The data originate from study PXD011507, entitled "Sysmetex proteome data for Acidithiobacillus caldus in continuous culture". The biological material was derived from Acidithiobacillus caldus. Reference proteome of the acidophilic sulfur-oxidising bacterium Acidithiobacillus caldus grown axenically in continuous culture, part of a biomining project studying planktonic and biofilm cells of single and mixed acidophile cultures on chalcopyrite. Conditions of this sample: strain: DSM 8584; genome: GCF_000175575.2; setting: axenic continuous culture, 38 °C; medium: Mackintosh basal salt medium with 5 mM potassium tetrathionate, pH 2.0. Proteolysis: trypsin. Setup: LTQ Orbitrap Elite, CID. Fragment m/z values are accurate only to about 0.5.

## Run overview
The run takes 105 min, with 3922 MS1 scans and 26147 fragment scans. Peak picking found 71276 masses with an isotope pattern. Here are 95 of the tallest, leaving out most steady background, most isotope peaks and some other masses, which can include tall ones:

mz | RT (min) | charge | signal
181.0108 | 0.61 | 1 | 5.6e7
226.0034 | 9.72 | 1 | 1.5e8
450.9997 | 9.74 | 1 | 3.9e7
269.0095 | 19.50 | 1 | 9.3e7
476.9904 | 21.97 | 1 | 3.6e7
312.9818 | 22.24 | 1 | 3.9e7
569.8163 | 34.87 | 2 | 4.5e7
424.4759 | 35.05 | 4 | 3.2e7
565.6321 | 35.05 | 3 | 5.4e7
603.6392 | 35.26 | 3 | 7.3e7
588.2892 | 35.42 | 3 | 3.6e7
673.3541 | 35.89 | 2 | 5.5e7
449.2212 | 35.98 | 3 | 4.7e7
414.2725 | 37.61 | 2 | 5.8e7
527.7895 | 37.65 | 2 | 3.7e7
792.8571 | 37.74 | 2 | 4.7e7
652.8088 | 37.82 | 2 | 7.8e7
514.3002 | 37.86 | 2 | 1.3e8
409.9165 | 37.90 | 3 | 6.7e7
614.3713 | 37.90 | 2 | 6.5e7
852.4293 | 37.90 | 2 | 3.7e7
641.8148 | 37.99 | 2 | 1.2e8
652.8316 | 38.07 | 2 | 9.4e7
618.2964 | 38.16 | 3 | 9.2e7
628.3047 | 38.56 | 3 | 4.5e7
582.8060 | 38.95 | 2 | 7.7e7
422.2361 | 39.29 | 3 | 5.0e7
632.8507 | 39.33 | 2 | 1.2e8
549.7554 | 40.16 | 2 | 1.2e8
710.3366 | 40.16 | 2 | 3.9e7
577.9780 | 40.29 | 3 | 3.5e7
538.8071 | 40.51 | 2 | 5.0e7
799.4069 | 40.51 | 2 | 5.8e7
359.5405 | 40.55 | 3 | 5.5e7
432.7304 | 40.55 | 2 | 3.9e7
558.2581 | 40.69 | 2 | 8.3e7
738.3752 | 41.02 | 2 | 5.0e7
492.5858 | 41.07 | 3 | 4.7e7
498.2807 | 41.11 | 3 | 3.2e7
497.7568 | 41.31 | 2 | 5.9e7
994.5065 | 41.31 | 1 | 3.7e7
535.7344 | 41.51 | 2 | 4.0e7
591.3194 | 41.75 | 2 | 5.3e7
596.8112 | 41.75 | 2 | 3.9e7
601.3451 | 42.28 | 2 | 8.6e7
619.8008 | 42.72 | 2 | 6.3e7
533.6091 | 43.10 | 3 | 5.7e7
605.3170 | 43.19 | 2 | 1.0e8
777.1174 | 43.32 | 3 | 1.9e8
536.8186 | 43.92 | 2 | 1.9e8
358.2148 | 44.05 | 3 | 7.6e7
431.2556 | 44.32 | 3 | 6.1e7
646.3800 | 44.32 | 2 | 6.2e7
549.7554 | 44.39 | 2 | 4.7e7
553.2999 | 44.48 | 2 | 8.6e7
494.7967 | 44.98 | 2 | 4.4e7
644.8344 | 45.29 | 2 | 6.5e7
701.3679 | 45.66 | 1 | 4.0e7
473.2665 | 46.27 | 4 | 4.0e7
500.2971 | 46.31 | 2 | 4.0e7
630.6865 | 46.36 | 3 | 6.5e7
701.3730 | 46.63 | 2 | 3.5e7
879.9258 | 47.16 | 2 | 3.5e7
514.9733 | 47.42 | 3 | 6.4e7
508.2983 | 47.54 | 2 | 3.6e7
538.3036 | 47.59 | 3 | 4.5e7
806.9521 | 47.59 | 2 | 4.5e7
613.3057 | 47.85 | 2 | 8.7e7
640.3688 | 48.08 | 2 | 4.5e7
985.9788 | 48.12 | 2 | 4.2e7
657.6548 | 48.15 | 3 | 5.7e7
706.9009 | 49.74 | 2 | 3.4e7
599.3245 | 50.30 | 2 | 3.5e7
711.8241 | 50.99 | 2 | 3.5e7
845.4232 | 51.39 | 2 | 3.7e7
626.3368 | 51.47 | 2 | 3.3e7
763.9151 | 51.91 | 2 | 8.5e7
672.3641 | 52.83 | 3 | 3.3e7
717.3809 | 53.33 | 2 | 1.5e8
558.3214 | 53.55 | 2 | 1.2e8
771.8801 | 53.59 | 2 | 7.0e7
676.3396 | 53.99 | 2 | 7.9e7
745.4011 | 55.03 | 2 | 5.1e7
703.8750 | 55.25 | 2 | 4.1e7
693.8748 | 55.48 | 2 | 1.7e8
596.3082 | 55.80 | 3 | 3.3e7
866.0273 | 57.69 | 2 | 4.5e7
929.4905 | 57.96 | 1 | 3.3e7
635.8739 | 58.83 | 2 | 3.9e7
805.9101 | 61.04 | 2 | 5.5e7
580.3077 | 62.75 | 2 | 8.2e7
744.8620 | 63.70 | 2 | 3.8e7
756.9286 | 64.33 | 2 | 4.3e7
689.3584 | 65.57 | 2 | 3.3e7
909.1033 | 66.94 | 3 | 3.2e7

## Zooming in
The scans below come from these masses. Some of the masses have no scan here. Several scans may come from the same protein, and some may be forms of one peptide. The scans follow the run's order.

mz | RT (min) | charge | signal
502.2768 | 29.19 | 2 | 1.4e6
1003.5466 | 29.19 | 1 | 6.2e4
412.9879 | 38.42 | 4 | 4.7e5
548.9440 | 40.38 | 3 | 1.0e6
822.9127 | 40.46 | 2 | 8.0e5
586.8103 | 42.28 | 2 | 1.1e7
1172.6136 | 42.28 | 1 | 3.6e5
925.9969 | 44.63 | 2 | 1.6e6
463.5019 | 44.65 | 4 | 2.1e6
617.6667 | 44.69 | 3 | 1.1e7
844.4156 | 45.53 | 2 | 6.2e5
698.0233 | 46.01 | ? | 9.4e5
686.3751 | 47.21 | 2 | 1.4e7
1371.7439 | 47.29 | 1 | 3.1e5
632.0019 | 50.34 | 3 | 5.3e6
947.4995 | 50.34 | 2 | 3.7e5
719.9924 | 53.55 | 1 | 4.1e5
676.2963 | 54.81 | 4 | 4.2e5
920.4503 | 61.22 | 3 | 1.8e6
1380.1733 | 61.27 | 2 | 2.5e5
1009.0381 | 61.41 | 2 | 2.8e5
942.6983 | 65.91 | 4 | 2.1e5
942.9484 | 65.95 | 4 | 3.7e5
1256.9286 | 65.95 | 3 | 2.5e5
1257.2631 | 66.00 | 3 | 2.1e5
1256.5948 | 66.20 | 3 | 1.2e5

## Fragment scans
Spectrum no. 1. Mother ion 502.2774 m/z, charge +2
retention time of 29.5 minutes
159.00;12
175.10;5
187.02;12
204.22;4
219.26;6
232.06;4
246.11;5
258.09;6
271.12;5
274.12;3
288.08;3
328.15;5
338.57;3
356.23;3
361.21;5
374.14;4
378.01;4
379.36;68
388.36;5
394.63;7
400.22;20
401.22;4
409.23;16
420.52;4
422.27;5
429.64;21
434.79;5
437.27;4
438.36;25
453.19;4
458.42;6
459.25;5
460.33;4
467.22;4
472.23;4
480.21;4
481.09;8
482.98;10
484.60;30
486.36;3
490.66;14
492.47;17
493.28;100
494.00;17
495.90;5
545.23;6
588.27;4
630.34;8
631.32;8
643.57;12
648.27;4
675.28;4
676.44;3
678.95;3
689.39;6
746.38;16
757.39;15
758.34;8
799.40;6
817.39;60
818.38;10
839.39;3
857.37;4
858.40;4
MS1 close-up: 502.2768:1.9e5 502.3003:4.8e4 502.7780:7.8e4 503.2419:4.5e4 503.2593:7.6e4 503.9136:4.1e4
Fragment matches: 246.11 (y2); 361.21 (y3); 588.27 (y5); 689.39 (y6); 746.38 (y7); 817.39 (y8); 409.23 (y8 2+); 187.02 (b2); 258.09 (b3); 758.34 (b8); 857.37 (b9); 799.40 (y8-H2O); 400.22 (y8-H2O 2+); 839.39 (b9-H2O); 159.00 (a2); 493.28 (precursor-H2O 2+); 494.00 (precursor-NH3 2+); 818.38 (y8 M+1)
Top hit: SVAGTQVDVK
Reliability: 99%

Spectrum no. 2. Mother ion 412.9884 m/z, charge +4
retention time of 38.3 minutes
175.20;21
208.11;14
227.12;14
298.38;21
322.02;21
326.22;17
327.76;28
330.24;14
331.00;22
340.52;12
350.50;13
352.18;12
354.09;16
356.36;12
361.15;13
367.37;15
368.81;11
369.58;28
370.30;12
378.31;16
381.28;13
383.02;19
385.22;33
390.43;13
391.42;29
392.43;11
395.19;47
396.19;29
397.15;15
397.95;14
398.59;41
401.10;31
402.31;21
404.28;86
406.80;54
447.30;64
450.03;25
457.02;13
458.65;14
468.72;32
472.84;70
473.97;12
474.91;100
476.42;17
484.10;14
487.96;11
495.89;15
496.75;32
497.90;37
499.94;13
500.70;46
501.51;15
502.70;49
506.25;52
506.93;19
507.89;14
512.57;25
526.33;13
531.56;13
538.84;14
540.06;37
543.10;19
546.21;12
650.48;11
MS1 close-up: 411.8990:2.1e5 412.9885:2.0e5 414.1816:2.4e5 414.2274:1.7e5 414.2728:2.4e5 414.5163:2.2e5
Fragment matches: no assignments
Top hit: no reliable match

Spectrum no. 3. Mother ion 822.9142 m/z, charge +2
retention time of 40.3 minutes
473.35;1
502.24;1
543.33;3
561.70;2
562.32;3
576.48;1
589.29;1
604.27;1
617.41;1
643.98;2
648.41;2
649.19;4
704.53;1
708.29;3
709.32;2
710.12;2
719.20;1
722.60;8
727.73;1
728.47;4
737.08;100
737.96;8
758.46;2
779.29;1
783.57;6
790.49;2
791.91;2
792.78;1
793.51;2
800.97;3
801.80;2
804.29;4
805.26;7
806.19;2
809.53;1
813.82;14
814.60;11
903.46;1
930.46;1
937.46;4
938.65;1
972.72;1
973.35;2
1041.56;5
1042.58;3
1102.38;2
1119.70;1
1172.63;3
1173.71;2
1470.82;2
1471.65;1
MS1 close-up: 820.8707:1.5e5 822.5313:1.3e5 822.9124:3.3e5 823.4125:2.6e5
Fragment matches: 543.33 (y5); 1041.56 (y10); 1172.63 (y11); 708.29 (y13 2+); 737.08 (y14 2+); 1102.38 (b11); 813.82 (precursor-H2O 2+); 1042.58 (y10 M+1); 1173.71 (y11 M+1)
Top hit: GDGSRMPSANELAIAR
Reliability: 99%

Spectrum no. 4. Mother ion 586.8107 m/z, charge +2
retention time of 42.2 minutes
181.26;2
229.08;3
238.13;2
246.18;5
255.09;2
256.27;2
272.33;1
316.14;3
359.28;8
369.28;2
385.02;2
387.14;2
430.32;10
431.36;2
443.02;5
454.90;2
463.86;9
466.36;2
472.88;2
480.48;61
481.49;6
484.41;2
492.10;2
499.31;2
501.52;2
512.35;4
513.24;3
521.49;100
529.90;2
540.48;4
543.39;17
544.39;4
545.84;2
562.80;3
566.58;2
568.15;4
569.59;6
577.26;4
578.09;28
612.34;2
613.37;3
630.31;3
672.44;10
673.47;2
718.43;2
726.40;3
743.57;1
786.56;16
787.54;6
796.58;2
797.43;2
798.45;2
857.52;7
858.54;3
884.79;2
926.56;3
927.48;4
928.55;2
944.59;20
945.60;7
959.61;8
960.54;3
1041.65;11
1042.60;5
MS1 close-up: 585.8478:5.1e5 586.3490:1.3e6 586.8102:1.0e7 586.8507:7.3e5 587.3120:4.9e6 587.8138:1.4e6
Compared with scan 3, this peptide measures about 472.21 Da lighter. The peaks in common include scan 3's y5 and y10. Shifted by that mass: that scan's b11 to 630.31 (b6 here).
Fragment matches: 246.18 (y2); 359.28 (y3); 430.32 (y4); 543.39 (y5); 672.44 (y6); 786.56 (y7); 857.52 (y8); 944.59 (y9); 1041.65 (y10); 521.49 (y10 2+); 316.14 (b3); 387.14 (b4); 630.31 (b6); 926.56 (y9-H2O); 463.86 (y9-H2O 2+); 369.28 (b4-H2O); 612.34 (b6-H2O); 726.40 (b7-NH3); 797.43 (b8-NH3); 578.09 (precursor-H2O 2+); 431.36 (y4 M+1); 544.39 (y5 M+1); 673.47 (y6 M+1); 787.54 (y7 M+1); 858.54 (y8 M+1); 945.60 (y9 M+1); 1042.60 (y10 M+1)
Top hit: MPSANELAIAR
Reliability: 99%

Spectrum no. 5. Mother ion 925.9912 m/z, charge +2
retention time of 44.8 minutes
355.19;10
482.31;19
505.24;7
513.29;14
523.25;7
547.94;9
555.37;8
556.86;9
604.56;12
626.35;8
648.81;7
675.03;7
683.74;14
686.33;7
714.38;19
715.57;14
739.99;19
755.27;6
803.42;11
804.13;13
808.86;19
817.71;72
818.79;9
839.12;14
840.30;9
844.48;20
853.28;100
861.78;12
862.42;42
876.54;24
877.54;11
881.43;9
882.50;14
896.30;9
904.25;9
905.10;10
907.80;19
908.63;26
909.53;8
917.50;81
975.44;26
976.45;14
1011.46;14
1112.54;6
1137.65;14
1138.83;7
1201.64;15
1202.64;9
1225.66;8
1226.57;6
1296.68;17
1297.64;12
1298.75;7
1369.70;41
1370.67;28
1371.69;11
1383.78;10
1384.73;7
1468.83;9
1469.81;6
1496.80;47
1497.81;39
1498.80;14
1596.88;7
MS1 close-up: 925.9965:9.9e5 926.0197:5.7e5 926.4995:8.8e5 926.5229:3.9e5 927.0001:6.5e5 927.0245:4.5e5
Fragment matches: 355.19 (y3); 626.35 (y6); 1137.65 (y11); 1369.70 (y13); 1498.80 (y14); 482.31 (b4); 714.38 (b6); 882.50 (b8); 1011.46 (b9); 1112.54 (b10); 556.86 (b10 2+); 1225.66 (b11); 1296.68 (b12); 648.81 (b12 2+); 1383.78 (b13); 1496.80 (b14); 817.71 (b15 2+); 853.28 (b16 2+); 839.12 (y16-H2O 2+); 686.33 (a6); 1468.83 (a14); 1138.83 (y11 M+1); 1226.57 (b11 M+1); 1297.64 (b12 M+1); 1370.67 (y13 M+1); 1384.73 (b13 M+1); 1497.81 (b14 M+1)
Top hit: RVPETMPAETLASLHAK
Reliability: 90%

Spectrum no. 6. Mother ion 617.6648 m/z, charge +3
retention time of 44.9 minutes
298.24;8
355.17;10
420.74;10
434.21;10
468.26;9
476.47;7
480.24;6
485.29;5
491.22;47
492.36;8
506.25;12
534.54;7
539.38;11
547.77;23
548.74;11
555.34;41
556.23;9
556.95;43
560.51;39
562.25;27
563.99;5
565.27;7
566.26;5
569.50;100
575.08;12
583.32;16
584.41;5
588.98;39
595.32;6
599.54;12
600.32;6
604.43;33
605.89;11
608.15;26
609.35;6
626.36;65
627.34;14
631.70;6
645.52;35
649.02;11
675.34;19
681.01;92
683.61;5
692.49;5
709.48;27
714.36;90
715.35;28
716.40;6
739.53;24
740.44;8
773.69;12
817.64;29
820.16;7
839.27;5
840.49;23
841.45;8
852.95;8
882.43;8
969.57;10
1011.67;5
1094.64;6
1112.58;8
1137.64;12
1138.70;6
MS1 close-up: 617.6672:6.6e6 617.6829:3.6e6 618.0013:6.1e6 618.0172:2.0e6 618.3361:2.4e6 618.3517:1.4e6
Same neutral mass as scan 5, at another charge and at about the same time. The peaks in common include scan 5's b10, b10 2+, b12 2+, b15 2+, b16 2+, y3, y6 and y11.
Fragment matches: 355.17 (y3); 468.26 (y4); 555.34 (y5); 626.36 (y6); 739.53 (y7); 840.49 (y8); 420.74 (y8 2+); 969.57 (y9); 485.29 (y9 2+); 1137.64 (y11); 569.50 (y11 2+); 583.32 (b5); 714.36 (b6); 882.43 (b8); 506.25 (b9 2+); 1112.58 (b10); 556.95 (b10 2+); 649.02 (b12 2+); 692.49 (b13 2+); 817.64 (b15 2+); 852.95 (b16 2+); 560.51 (y11-H2O 2+); 565.27 (b5-H2O); 547.77 (b10-H2O 2+); 604.43 (b11-H2O 2+); 556.23 (y5 M+1); 584.41 (b5 M+1); 627.34 (y6 M+1); 715.35 (b6 M+1); 740.44 (y7 M+1); 841.45 (y8 M+1); 1138.70 (y11 M+1)
Top hit: RVPETMPAETLASLHAK
Reliability: 99%

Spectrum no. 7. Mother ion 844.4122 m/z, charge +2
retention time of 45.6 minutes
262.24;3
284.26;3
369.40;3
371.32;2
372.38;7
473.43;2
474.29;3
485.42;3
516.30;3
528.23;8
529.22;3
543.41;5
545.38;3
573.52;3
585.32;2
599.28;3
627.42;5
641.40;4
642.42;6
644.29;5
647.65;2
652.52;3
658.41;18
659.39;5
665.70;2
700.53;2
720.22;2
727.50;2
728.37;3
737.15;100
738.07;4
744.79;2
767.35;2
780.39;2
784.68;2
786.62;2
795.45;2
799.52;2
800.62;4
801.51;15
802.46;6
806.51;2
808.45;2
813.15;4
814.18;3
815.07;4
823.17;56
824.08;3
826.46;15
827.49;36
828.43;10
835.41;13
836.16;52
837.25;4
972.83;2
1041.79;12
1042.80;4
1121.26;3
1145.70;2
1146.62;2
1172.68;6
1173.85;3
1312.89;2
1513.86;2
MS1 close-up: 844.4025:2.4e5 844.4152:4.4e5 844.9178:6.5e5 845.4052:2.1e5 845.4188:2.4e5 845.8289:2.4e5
Against scan 3, the neutral mass is about 43.00 Da heavier. Recurring here: scan 3's y5, y10, y11 and y14 2+. Shifted by that mass: scan 3's b11 to 1145.70.
Fragment matches: 543.41 (y5); 786.62 (y7); 1041.79 (y10); 1172.68 (y11); 737.15 (y14 2+); 516.30 (b5); 1145.70 (b11); 1513.86 (b15); 835.41 (precursor-H2O 2+); 1042.80 (y10 M+1); 1146.62 (b11 M+1); 1173.85 (y11 M+1)
Top hit: [Carbamyl]-GDGSRMPSANELAIAR
Reliability: 80%
Next best: another sequence or form, 20%

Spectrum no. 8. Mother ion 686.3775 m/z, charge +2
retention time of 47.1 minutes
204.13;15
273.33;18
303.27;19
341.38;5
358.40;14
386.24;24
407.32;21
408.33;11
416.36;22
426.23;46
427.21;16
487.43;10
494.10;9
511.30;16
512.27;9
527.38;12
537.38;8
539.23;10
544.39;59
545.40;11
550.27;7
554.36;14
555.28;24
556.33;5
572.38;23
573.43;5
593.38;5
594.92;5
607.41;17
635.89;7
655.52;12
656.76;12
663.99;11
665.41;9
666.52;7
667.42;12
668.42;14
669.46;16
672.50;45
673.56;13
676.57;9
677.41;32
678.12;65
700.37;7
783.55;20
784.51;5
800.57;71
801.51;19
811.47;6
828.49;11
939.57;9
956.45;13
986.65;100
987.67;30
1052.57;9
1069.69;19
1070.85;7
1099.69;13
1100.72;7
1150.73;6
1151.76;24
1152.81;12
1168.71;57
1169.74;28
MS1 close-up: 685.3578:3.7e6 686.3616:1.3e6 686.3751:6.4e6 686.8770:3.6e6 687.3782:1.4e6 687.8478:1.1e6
Fragment matches: 204.13 (y2); 303.27 (y3); 416.36 (y4); 487.43 (y5); 544.39 (y6); 672.50 (y7); 800.57 (y8); 986.65 (y9); 494.10 (y9 2+); 1099.69 (y10); 550.27 (y10 2+); 607.41 (y11 2+); 635.89 (y12 2+); 386.24 (b4); 572.38 (b5); 700.37 (b6); 828.49 (b7); 956.45 (b9); 1069.69 (b10); 1168.71 (b11); 527.38 (y6-NH3); 783.55 (y8-NH3); 554.36 (b5-H2O); 555.28 (b5-NH3); 811.47 (b7-NH3); 939.57 (b9-NH3); 1052.57 (b10-NH3); 1150.73 (b11-H2O); 1151.76 (b11-NH3); 677.41 (precursor-H2O 2+); 545.40 (y6 M+1); 556.33 (b5-NH3 M+1); 573.43 (b5 M+1); 673.56 (y7 M+1); 784.51 (y8-NH3 M+1); 801.51 (y8 M+1); 987.67 (y9 M+1); 1070.85 (b10 M+1); 1100.72 (y10 M+1); 1152.81 (b11-NH3 M+1); 1169.74 (b11 M+1)
Top hit: TGNLWQQGALVGK
Reliability: 99%

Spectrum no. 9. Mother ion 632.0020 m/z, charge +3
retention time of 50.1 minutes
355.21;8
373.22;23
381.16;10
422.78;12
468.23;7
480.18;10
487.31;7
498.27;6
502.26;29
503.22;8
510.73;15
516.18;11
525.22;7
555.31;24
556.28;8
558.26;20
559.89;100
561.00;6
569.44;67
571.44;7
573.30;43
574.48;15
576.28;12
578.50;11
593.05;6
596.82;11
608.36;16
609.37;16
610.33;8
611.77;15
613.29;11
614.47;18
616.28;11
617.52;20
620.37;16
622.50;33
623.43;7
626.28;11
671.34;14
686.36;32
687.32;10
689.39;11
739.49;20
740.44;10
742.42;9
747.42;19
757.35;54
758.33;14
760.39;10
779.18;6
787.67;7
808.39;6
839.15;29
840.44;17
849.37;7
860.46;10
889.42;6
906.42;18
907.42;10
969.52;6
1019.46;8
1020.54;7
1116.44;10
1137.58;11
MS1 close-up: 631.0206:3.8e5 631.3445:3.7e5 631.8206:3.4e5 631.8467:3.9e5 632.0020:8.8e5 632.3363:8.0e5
Relative to scan 6, this peptide measures about 43.01 Da heavier. The peaks in common include scan 6's y3, y4, y5, y7, y8, y9, y11 and y11 2+. Moved by the same mass, divided by the ion's charge: scan 6's b6 to 757.35, b10 2+ to 578.50.
Fragment matches: 355.21 (y3); 468.23 (y4); 555.31 (y5); 739.49 (y7); 840.44 (y8); 969.52 (y9); 1137.58 (y11); 569.44 (y11 2+); 525.22 (b4); 757.35 (b6); 578.50 (b10 2+); 559.89 (b15 3+); 608.36 (y6-H2O or b5-H2O); 839.15 (b15 2+ or y16-H2O 2+); 556.28 (y5 M+1); 740.44 (y7 M+1); 758.33 (b6 M+1)
Top hit: [Carbamyl]-RVPETMPAETLASLHAK
Reliability: 80%
Next best: another sequence or form, 20%

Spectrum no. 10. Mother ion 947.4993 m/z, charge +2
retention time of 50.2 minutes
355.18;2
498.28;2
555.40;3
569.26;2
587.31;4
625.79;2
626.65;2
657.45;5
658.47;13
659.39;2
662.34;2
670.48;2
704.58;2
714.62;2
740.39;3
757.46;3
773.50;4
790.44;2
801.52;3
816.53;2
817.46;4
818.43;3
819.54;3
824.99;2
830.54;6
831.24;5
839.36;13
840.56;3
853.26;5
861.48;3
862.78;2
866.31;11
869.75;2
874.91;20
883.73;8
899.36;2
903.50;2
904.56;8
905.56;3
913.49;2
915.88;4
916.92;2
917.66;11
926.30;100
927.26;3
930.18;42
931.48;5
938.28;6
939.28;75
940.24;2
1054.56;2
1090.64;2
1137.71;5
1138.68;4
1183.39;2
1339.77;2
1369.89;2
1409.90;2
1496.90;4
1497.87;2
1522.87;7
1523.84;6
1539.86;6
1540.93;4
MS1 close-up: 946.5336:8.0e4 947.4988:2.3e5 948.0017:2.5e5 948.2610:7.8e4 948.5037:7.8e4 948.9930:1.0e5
Fragment matches: no assignments
Top hit: no confident match

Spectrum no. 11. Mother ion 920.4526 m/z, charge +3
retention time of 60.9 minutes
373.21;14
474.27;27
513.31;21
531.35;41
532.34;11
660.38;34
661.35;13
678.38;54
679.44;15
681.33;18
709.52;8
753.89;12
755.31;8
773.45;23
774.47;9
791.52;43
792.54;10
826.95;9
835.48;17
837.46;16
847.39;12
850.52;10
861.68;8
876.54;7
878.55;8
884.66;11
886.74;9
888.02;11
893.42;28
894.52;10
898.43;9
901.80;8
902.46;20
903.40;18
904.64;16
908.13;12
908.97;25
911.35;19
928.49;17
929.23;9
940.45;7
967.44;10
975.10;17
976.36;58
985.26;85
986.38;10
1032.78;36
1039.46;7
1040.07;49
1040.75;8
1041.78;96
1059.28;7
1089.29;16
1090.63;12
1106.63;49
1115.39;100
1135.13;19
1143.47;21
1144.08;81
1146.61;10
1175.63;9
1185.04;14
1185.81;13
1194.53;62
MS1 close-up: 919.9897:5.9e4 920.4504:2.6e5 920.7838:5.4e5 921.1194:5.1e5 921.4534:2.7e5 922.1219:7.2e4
Fragment matches: 373.21 (y3); 474.27 (y4); 531.35 (y5); 678.38 (y6); 791.52 (y7); 1090.63 (y10); 940.45 (y17 2+); 753.89 (b15 2+); 835.48 (b16 2+); 928.49 (b18 2+); 985.26 (b19 2+); 1041.78 (b20 2+); 1115.39 (b21 2+); 1143.47 (b22 2+); 1194.53 (b23 2+); 513.31 (y5-H2O); 773.45 (y7-H2O); 1032.78 (b20-H2O 2+); 532.34 (y5 M+1); 679.44 (y6 M+1); 774.47 (y7-H2O M+1); 792.54 (y7 M+1)
Top hit: TTQAAAEAHPDDLANYDAILFGTPTR
Reliability: 90%

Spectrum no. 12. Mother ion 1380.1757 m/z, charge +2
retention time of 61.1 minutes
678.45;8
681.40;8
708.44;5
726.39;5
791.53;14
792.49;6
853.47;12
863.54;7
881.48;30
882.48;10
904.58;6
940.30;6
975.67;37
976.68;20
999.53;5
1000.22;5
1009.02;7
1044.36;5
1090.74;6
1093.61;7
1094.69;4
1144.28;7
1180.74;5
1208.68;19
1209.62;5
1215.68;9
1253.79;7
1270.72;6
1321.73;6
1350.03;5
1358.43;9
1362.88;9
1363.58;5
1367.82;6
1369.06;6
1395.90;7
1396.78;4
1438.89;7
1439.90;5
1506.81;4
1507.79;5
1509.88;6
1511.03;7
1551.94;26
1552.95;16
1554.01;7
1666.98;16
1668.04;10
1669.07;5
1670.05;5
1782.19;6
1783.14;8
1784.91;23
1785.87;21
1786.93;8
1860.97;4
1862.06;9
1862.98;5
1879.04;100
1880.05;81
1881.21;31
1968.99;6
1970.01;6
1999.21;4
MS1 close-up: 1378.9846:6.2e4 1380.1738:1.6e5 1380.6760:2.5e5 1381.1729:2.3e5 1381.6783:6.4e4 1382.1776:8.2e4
The same neutral mass as scan 11, at another charge and at about the same time. The peaks in common include that scan's y6, y7, y10 and y17 2+.
Fragment matches: 678.45 (y6); 791.53 (y7); 904.58 (y8); 975.67 (y9); 1090.74 (y10); 1253.79 (y11); 1367.82 (y12); 1438.89 (y13); 1551.94 (y14); 1666.98 (y15); 1879.04 (y17); 940.30 (y17 2+); 1044.36 (y19 2+); 1144.28 (y21 2+); 881.48 (b9); 1093.61 (b11); 1208.68 (b12); 1321.73 (b13); 1506.81 (b15); 1784.91 (b17); 1968.99 (b19); 1860.97 (y17-H2O); 1862.06 (y17-NH3); 726.39 (b8-H2O); 863.54 (b9-H2O); 853.47 (a9); 1180.74 (a12); 792.49 (y7 M+1); 882.48 (b9 M+1); 976.68 (y9 M+1); 1094.69 (b11 M+1); 1209.62 (b12 M+1); 1439.90 (y13 M+1); 1507.79 (b15 M+1); 1552.95 (y14 M+1); 1668.04 (y15 M+1); 1785.87 (b17 M+1); 1862.98 (y17-NH3 M+1); 1880.05 (y17 M+1); 1970.01 (b19 M+1)
Top hit: TTQAAAEAHPDDLANYDAILFGTPTR
Reliability: 99%

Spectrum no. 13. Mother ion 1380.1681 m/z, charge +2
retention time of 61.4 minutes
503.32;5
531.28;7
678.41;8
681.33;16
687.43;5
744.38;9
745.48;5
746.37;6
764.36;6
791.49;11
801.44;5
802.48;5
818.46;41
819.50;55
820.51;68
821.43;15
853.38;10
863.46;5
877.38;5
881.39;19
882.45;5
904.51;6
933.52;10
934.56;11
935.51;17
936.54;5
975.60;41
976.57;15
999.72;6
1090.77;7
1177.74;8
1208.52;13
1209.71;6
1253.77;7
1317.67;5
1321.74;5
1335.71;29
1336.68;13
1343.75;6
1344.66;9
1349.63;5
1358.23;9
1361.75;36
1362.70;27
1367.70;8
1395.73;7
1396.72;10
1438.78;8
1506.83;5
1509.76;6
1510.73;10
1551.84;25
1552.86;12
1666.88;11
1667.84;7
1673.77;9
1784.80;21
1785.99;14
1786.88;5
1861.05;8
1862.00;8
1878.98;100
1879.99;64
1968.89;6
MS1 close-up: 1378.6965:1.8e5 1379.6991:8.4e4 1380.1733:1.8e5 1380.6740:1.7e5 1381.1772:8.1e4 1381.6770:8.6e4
Same neutral mass as scan 11, in a different charge state and at about the same time. The peaks in common include that scan's y5, y6, y7 and y10.
Fragment matches: 531.28 (y5); 678.41 (y6); 791.49 (y7); 904.51 (y8); 975.60 (y9); 1090.77 (y10); 1253.77 (y11); 1367.70 (y12); 1438.78 (y13); 1551.84 (y14); 1666.88 (y15); 1878.98 (y17); 744.38 (b8); 881.39 (b9); 1208.52 (b12); 1321.74 (b13); 1506.83 (b15); 1784.80 (b17); 1968.89 (b19); 1349.63 (y12-H2O); 863.46 (b9-H2O); 853.38 (a9); 745.48 (b8 M+1); 882.45 (b9 M+1); 976.57 (y9 M+1); 1209.71 (b12 M+1); 1552.86 (y14 M+1); 1667.84 (y15 M+1); 1785.99 (b17 M+1); 1879.99 (y17 M+1)
Top hit: TTQAAAEAHPDDLANYDAILFGTPTR
Reliability: 99%

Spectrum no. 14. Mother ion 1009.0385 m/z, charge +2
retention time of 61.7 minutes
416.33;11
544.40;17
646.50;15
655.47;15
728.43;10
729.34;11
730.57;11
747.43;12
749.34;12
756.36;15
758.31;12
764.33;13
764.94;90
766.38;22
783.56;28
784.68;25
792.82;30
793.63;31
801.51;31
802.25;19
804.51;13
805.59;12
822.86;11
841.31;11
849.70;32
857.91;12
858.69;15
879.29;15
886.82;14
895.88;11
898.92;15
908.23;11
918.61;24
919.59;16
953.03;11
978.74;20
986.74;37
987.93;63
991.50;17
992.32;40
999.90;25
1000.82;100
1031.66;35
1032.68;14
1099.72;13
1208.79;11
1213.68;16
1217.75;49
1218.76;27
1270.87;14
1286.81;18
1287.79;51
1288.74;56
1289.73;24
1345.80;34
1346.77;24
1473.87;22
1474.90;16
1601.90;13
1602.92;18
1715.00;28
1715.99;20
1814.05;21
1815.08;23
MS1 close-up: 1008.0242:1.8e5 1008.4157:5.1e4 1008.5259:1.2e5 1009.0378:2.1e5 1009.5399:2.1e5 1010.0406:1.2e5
Compared with scan 8, the neutral mass is about 645.32 Da heavier. Recurring here: that scan's y4, y6, y9 and y10. Shifted by that mass: scan 8's b4 to 1031.66 (b9 here), b5 to 1217.75 (b10 here), b6 to 1345.80 (b11 here), b7 to 1473.87 (b12 here), b9 to 1601.90 (b14 here).
Fragment matches: 416.33 (y4); 544.40 (y6); 986.74 (y9); 1099.72 (y10); 1213.68 (y11); 1270.87 (y12); 646.50 (b5); 747.43 (b6); 804.51 (b7); 918.61 (b8); 1031.66 (b9); 1217.75 (b10); 1345.80 (b11); 1473.87 (b12); 1601.90 (b14); 801.51 (b14 2+); 1715.00 (b15); 1814.05 (b16); 655.47 (y7-NH3); 783.56 (y8-NH3); 730.57 (b6-NH3); 919.59 (b8 M+1); 1032.68 (b9 M+1); 1218.76 (b10 M+1); 1346.77 (b11 M+1); 1474.90 (b12 M+1); 1715.99 (b15 M+1); 1815.08 (b16 M+1)
Top hit: NFLDRTGNLWQQGALVGK
Reliability: 99%

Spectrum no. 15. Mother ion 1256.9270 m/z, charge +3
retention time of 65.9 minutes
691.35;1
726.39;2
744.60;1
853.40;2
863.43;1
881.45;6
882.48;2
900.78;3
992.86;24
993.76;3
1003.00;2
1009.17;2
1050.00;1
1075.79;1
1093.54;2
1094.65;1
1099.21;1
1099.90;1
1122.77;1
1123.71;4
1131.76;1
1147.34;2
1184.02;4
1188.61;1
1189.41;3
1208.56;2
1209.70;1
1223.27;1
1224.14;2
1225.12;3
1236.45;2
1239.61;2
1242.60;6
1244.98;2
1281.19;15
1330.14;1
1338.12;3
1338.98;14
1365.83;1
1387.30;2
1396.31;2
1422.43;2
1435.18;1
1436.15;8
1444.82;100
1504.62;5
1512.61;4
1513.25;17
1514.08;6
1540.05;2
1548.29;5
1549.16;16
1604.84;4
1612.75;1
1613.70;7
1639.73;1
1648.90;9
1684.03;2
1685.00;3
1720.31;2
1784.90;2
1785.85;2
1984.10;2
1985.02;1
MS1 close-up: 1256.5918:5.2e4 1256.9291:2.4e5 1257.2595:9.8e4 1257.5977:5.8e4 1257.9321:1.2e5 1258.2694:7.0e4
Relative to scan 12, the neutral mass is about 1009.42 Da heavier. Recurring here: that scan's b9. Moved by the same mass, divided by the ion's charge: scan 12's y17 2+ to 1444.82 (y26 2+ here), y19 2+ to 1549.16 (y28 2+ here), y21 2+ to 1648.90 (y30 2+ here).
Fragment matches: 900.78 (y16 2+); 992.86 (y18 2+); 1281.19 (y23 2+); 1338.98 (y24 2+); 1396.31 (y25 2+); 1444.82 (y26 2+); 1513.25 (y27 2+); 1549.16 (y28 2+); 1613.70 (y29 2+); 1648.90 (y30 2+); 881.45 (b9); 882.48 (b9 M+1)
Top hit: TTQAAAEAHPDDLAN[Deamidated]YDAILFGTPTRFGNMSGQMR
Reliability: 70%
Next best: another sequence or form, 30%

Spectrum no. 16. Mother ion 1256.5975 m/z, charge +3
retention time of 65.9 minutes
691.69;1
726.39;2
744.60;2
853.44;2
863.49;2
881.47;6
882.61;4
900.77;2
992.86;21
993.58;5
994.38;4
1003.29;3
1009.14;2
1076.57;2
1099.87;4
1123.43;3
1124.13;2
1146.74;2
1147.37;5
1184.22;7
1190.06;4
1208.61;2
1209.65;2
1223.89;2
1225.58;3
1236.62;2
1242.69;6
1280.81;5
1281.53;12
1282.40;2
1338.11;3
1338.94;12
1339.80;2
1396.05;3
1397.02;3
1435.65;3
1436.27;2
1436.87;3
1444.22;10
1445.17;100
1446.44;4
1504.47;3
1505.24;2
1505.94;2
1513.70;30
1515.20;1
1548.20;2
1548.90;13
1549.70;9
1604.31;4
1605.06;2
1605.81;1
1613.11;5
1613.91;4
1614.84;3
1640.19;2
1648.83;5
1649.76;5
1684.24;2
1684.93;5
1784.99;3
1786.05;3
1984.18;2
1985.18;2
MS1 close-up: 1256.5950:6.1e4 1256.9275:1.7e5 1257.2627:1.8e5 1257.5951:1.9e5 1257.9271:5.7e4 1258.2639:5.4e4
Against scan 12, this peptide measures about 1008.43 Da heavier. The peaks in common include that scan's b9 and b12. Moved by the same mass, divided by the ion's charge: that scan's y17 2+ to 1444.22 (y26 2+ here).
Fragment matches: 992.86 (y18 2+); 1280.81 (y23 2+); 1338.11 (y24 2+); 1444.22 (y26 2+); 881.47 (b9); 1208.61 (b12); 1242.69 (b24 2+); 1445.17 (b27 2+); 853.44 (a9); 882.61 (b9 M+1); 1209.65 (b12 M+1)
Top hit: TTQAAAEAHPDDLANYDAILFGTPTRFGNMSGQMR
Reliability: 90%

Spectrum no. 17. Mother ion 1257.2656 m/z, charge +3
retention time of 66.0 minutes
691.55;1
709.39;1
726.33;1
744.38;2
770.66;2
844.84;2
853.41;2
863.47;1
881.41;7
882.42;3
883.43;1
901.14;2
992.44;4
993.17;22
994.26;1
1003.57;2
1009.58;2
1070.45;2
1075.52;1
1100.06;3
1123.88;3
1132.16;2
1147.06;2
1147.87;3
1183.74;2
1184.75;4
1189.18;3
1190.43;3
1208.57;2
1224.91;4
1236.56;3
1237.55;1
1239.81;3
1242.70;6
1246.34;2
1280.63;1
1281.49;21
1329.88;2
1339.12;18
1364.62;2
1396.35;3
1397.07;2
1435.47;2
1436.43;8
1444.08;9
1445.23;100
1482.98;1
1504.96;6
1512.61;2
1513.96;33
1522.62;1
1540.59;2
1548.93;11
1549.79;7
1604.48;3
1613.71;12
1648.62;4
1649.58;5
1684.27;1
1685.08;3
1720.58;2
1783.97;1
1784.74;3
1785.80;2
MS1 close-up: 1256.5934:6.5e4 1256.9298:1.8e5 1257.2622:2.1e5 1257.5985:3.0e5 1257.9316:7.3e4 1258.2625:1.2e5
Fragment matches: 993.17 (y18 2+); 1189.18 (y21 2+); 1224.91 (y22 2+); 1281.49 (y23 2+); 1339.12 (y24 2+); 1396.35 (y25 2+); 1548.93 (y28 2+); 1613.71 (y29 2+); 1147.06 (y32 3+); 1208.57 (b12); 1784.74 (b17); 1242.70 (b24 2+); 1190.43 (b12-H2O); 853.41 (a9); 1785.80 (b17 M+1)
Top hit: TTQAAAEAHPDDLANYDAILFGTPTRFGN[Deamidated]MSGQMR selected as M+1
Reliability: 75%
Next best: TTQAAAEAHPDDLAN[Deamidated]YDAILFGTPTRFGNMSGQMR selected as M+1, 5%; TTQAAAEAHPDDLANYDAILFGTPTRFGNMSGQ[Deamidated]MR selected as M+1, 5%; another sequence or form, 15%

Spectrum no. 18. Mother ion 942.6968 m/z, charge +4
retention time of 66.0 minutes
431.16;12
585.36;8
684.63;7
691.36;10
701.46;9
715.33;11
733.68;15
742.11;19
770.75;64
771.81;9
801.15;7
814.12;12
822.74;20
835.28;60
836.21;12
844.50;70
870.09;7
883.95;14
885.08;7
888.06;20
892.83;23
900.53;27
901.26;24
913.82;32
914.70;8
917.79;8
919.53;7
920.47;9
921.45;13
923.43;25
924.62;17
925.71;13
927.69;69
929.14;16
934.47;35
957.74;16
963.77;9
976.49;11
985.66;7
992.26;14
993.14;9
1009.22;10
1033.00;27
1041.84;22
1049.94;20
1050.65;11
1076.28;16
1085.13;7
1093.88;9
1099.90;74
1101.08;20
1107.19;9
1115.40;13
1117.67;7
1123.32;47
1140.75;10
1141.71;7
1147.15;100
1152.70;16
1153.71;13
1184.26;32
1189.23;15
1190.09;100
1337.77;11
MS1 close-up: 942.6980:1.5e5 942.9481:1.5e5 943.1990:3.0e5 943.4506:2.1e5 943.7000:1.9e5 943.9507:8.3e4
Fragment matches: 742.11 (y13 2+); 770.75 (y14 2+); 900.53 (y16 2+); 1049.94 (y19 2+); 835.28 (b16 2+); 1115.40 (b21 2+); 883.95 (b17-H2O 2+); 919.53 (b18-H2O 2+); 691.36 (y6-H2O or y12 2+); 892.83 (b17 2+ or y24 3+)
Top hit: TTQAAAEAHPDDLANYDAILFGTPTRFGNMSGQMR
Reliability: 90%

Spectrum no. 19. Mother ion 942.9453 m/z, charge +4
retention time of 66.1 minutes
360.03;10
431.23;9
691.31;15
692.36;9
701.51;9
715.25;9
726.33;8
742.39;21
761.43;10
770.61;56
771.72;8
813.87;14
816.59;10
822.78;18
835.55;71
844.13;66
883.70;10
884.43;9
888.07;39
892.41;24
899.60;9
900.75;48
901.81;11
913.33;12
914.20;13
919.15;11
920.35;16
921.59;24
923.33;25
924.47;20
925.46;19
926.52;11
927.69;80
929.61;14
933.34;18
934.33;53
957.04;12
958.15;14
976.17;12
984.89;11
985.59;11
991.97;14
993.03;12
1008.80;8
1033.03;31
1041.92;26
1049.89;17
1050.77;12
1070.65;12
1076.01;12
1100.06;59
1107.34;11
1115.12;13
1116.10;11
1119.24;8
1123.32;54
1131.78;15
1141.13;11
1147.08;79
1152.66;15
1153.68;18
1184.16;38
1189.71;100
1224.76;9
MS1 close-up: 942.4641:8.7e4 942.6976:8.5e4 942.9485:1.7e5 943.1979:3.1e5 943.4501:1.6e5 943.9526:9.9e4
Against scan 18, this peptide measures about 0.99 Da heavier. Recurring here: that scan's b16 2+, b21 2+ and y13 2+.
Fragment matches: 742.39 (y13 2+); 1224.76 (y22 2+); 1076.01 (y29 3+); 1147.08 (y32 3+); 835.55 (b16 2+); 984.89 (b19 2+); 1115.12 (b21 2+); 691.31 (y6-H2O); 726.33 (b8-H2O); 1123.32 (y31 3+ or y20-H2O 2+); 692.36 (y6-H2O M+1)
Top hit: TTQAAAEAHPDDLANYDAILFGTPTRFGN[Deamidated]MSGQMR
Reliability: 55%
Next best: TTQAAAEAHPDDLANYDAILFGTPTRFGNMSGQ[Deamidated]MR, 20%; another sequence or form, 25%
These differ only in where the modification sits.

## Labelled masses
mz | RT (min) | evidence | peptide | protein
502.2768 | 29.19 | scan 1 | SVAGTQVDVK | NAD(P)H dehydrogenase (quinone) (A0A1E7YKB1)
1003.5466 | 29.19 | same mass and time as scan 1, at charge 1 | SVAGTQVDVK | NAD(P)H dehydrogenase (quinone) (A0A1E7YKB1)
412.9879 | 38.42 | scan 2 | not assigned | -
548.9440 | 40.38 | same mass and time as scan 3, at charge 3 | GDGSRMPSANELAIAR | NAD(P)H dehydrogenase (quinone) (A0A1E7YKB1)
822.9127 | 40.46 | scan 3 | GDGSRMPSANELAIAR | NAD(P)H dehydrogenase (quinone) (A0A1E7YKB1)
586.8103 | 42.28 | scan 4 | MPSANELAIAR | NAD(P)H dehydrogenase (quinone) (A0A1E7YKB1)
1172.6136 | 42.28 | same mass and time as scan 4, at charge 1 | MPSANELAIAR | NAD(P)H dehydrogenase (quinone) (A0A1E7YKB1)
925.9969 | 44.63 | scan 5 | RVPETMPAETLASLHAK | NAD(P)H dehydrogenase (quinone) (A0A1E7YKB1)
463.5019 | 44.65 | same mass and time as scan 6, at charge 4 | RVPETMPAETLASLHAK | NAD(P)H dehydrogenase (quinone) (A0A1E7YKB1)
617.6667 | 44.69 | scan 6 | RVPETMPAETLASLHAK | NAD(P)H dehydrogenase (quinone) (A0A1E7YKB1)
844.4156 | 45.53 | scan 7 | [Carbamyl]-GDGSRMPSANELAIAR (uncertain) | NAD(P)H dehydrogenase (quinone) (A0A1E7YKB1), if the peptide is right
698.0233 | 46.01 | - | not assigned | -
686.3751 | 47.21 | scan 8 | TGNLWQQGALVGK | NAD(P)H dehydrogenase (quinone) (A0A1E7YKB1)
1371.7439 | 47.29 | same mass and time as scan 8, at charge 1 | TGNLWQQGALVGK | NAD(P)H dehydrogenase (quinone) (A0A1E7YKB1)
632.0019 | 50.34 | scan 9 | [Carbamyl]-RVPETMPAETLASLHAK (uncertain) | NAD(P)H dehydrogenase (quinone) (A0A1E7YKB1), if the peptide is right
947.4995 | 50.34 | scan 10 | not assigned | -
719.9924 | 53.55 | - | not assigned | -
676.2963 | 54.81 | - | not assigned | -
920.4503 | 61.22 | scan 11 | TTQAAAEAHPDDLANYDAILFGTPTR | NAD(P)H dehydrogenase (quinone) (A0A1E7YKB1)
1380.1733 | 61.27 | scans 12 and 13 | TTQAAAEAHPDDLANYDAILFGTPTR | NAD(P)H dehydrogenase (quinone) (A0A1E7YKB1)
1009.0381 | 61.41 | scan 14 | NFLDRTGNLWQQGALVGK | NAD(P)H dehydrogenase (quinone) (A0A1E7YKB1)
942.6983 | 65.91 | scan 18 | TTQAAAEAHPDDLANYDAILFGTPTRFGNMSGQMR | NAD(P)H dehydrogenase (quinone) (A0A1E7YKB1)
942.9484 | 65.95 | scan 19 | TTQAAAEAHPDDLANYDAILFGTPTRFGN[Deamidated]MSGQMR (uncertain) | NAD(P)H dehydrogenase (quinone) (A0A1E7YKB1), if the peptide is right
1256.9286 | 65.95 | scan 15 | TTQAAAEAHPDDLAN[Deamidated]YDAILFGTPTRFGNMSGQMR (uncertain) | NAD(P)H dehydrogenase (quinone) (A0A1E7YKB1), if the peptide is right
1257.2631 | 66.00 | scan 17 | TTQAAAEAHPDDLANYDAILFGTPTRFGN[Deamidated]MSGQMR selected as M+1 (uncertain) | NAD(P)H dehydrogenase (quinone) (A0A1E7YKB1)
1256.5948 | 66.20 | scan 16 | TTQAAAEAHPDDLANYDAILFGTPTRFGNMSGQMR | NAD(P)H dehydrogenase (quinone) (A0A1E7YKB1)

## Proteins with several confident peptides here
- Scans 1, 3, 4, 5, 6, 8, 11, 12, 13, 14, 16, 17 and 18: 8 peptides of NAD(P)H dehydrogenase (quinone) (BAE27_12155, A0A1E7YKB1). These scans cover residues 28-107 and 170-185 of its 200 residues. Scans 7, 9, 15 and 19 may belong here too.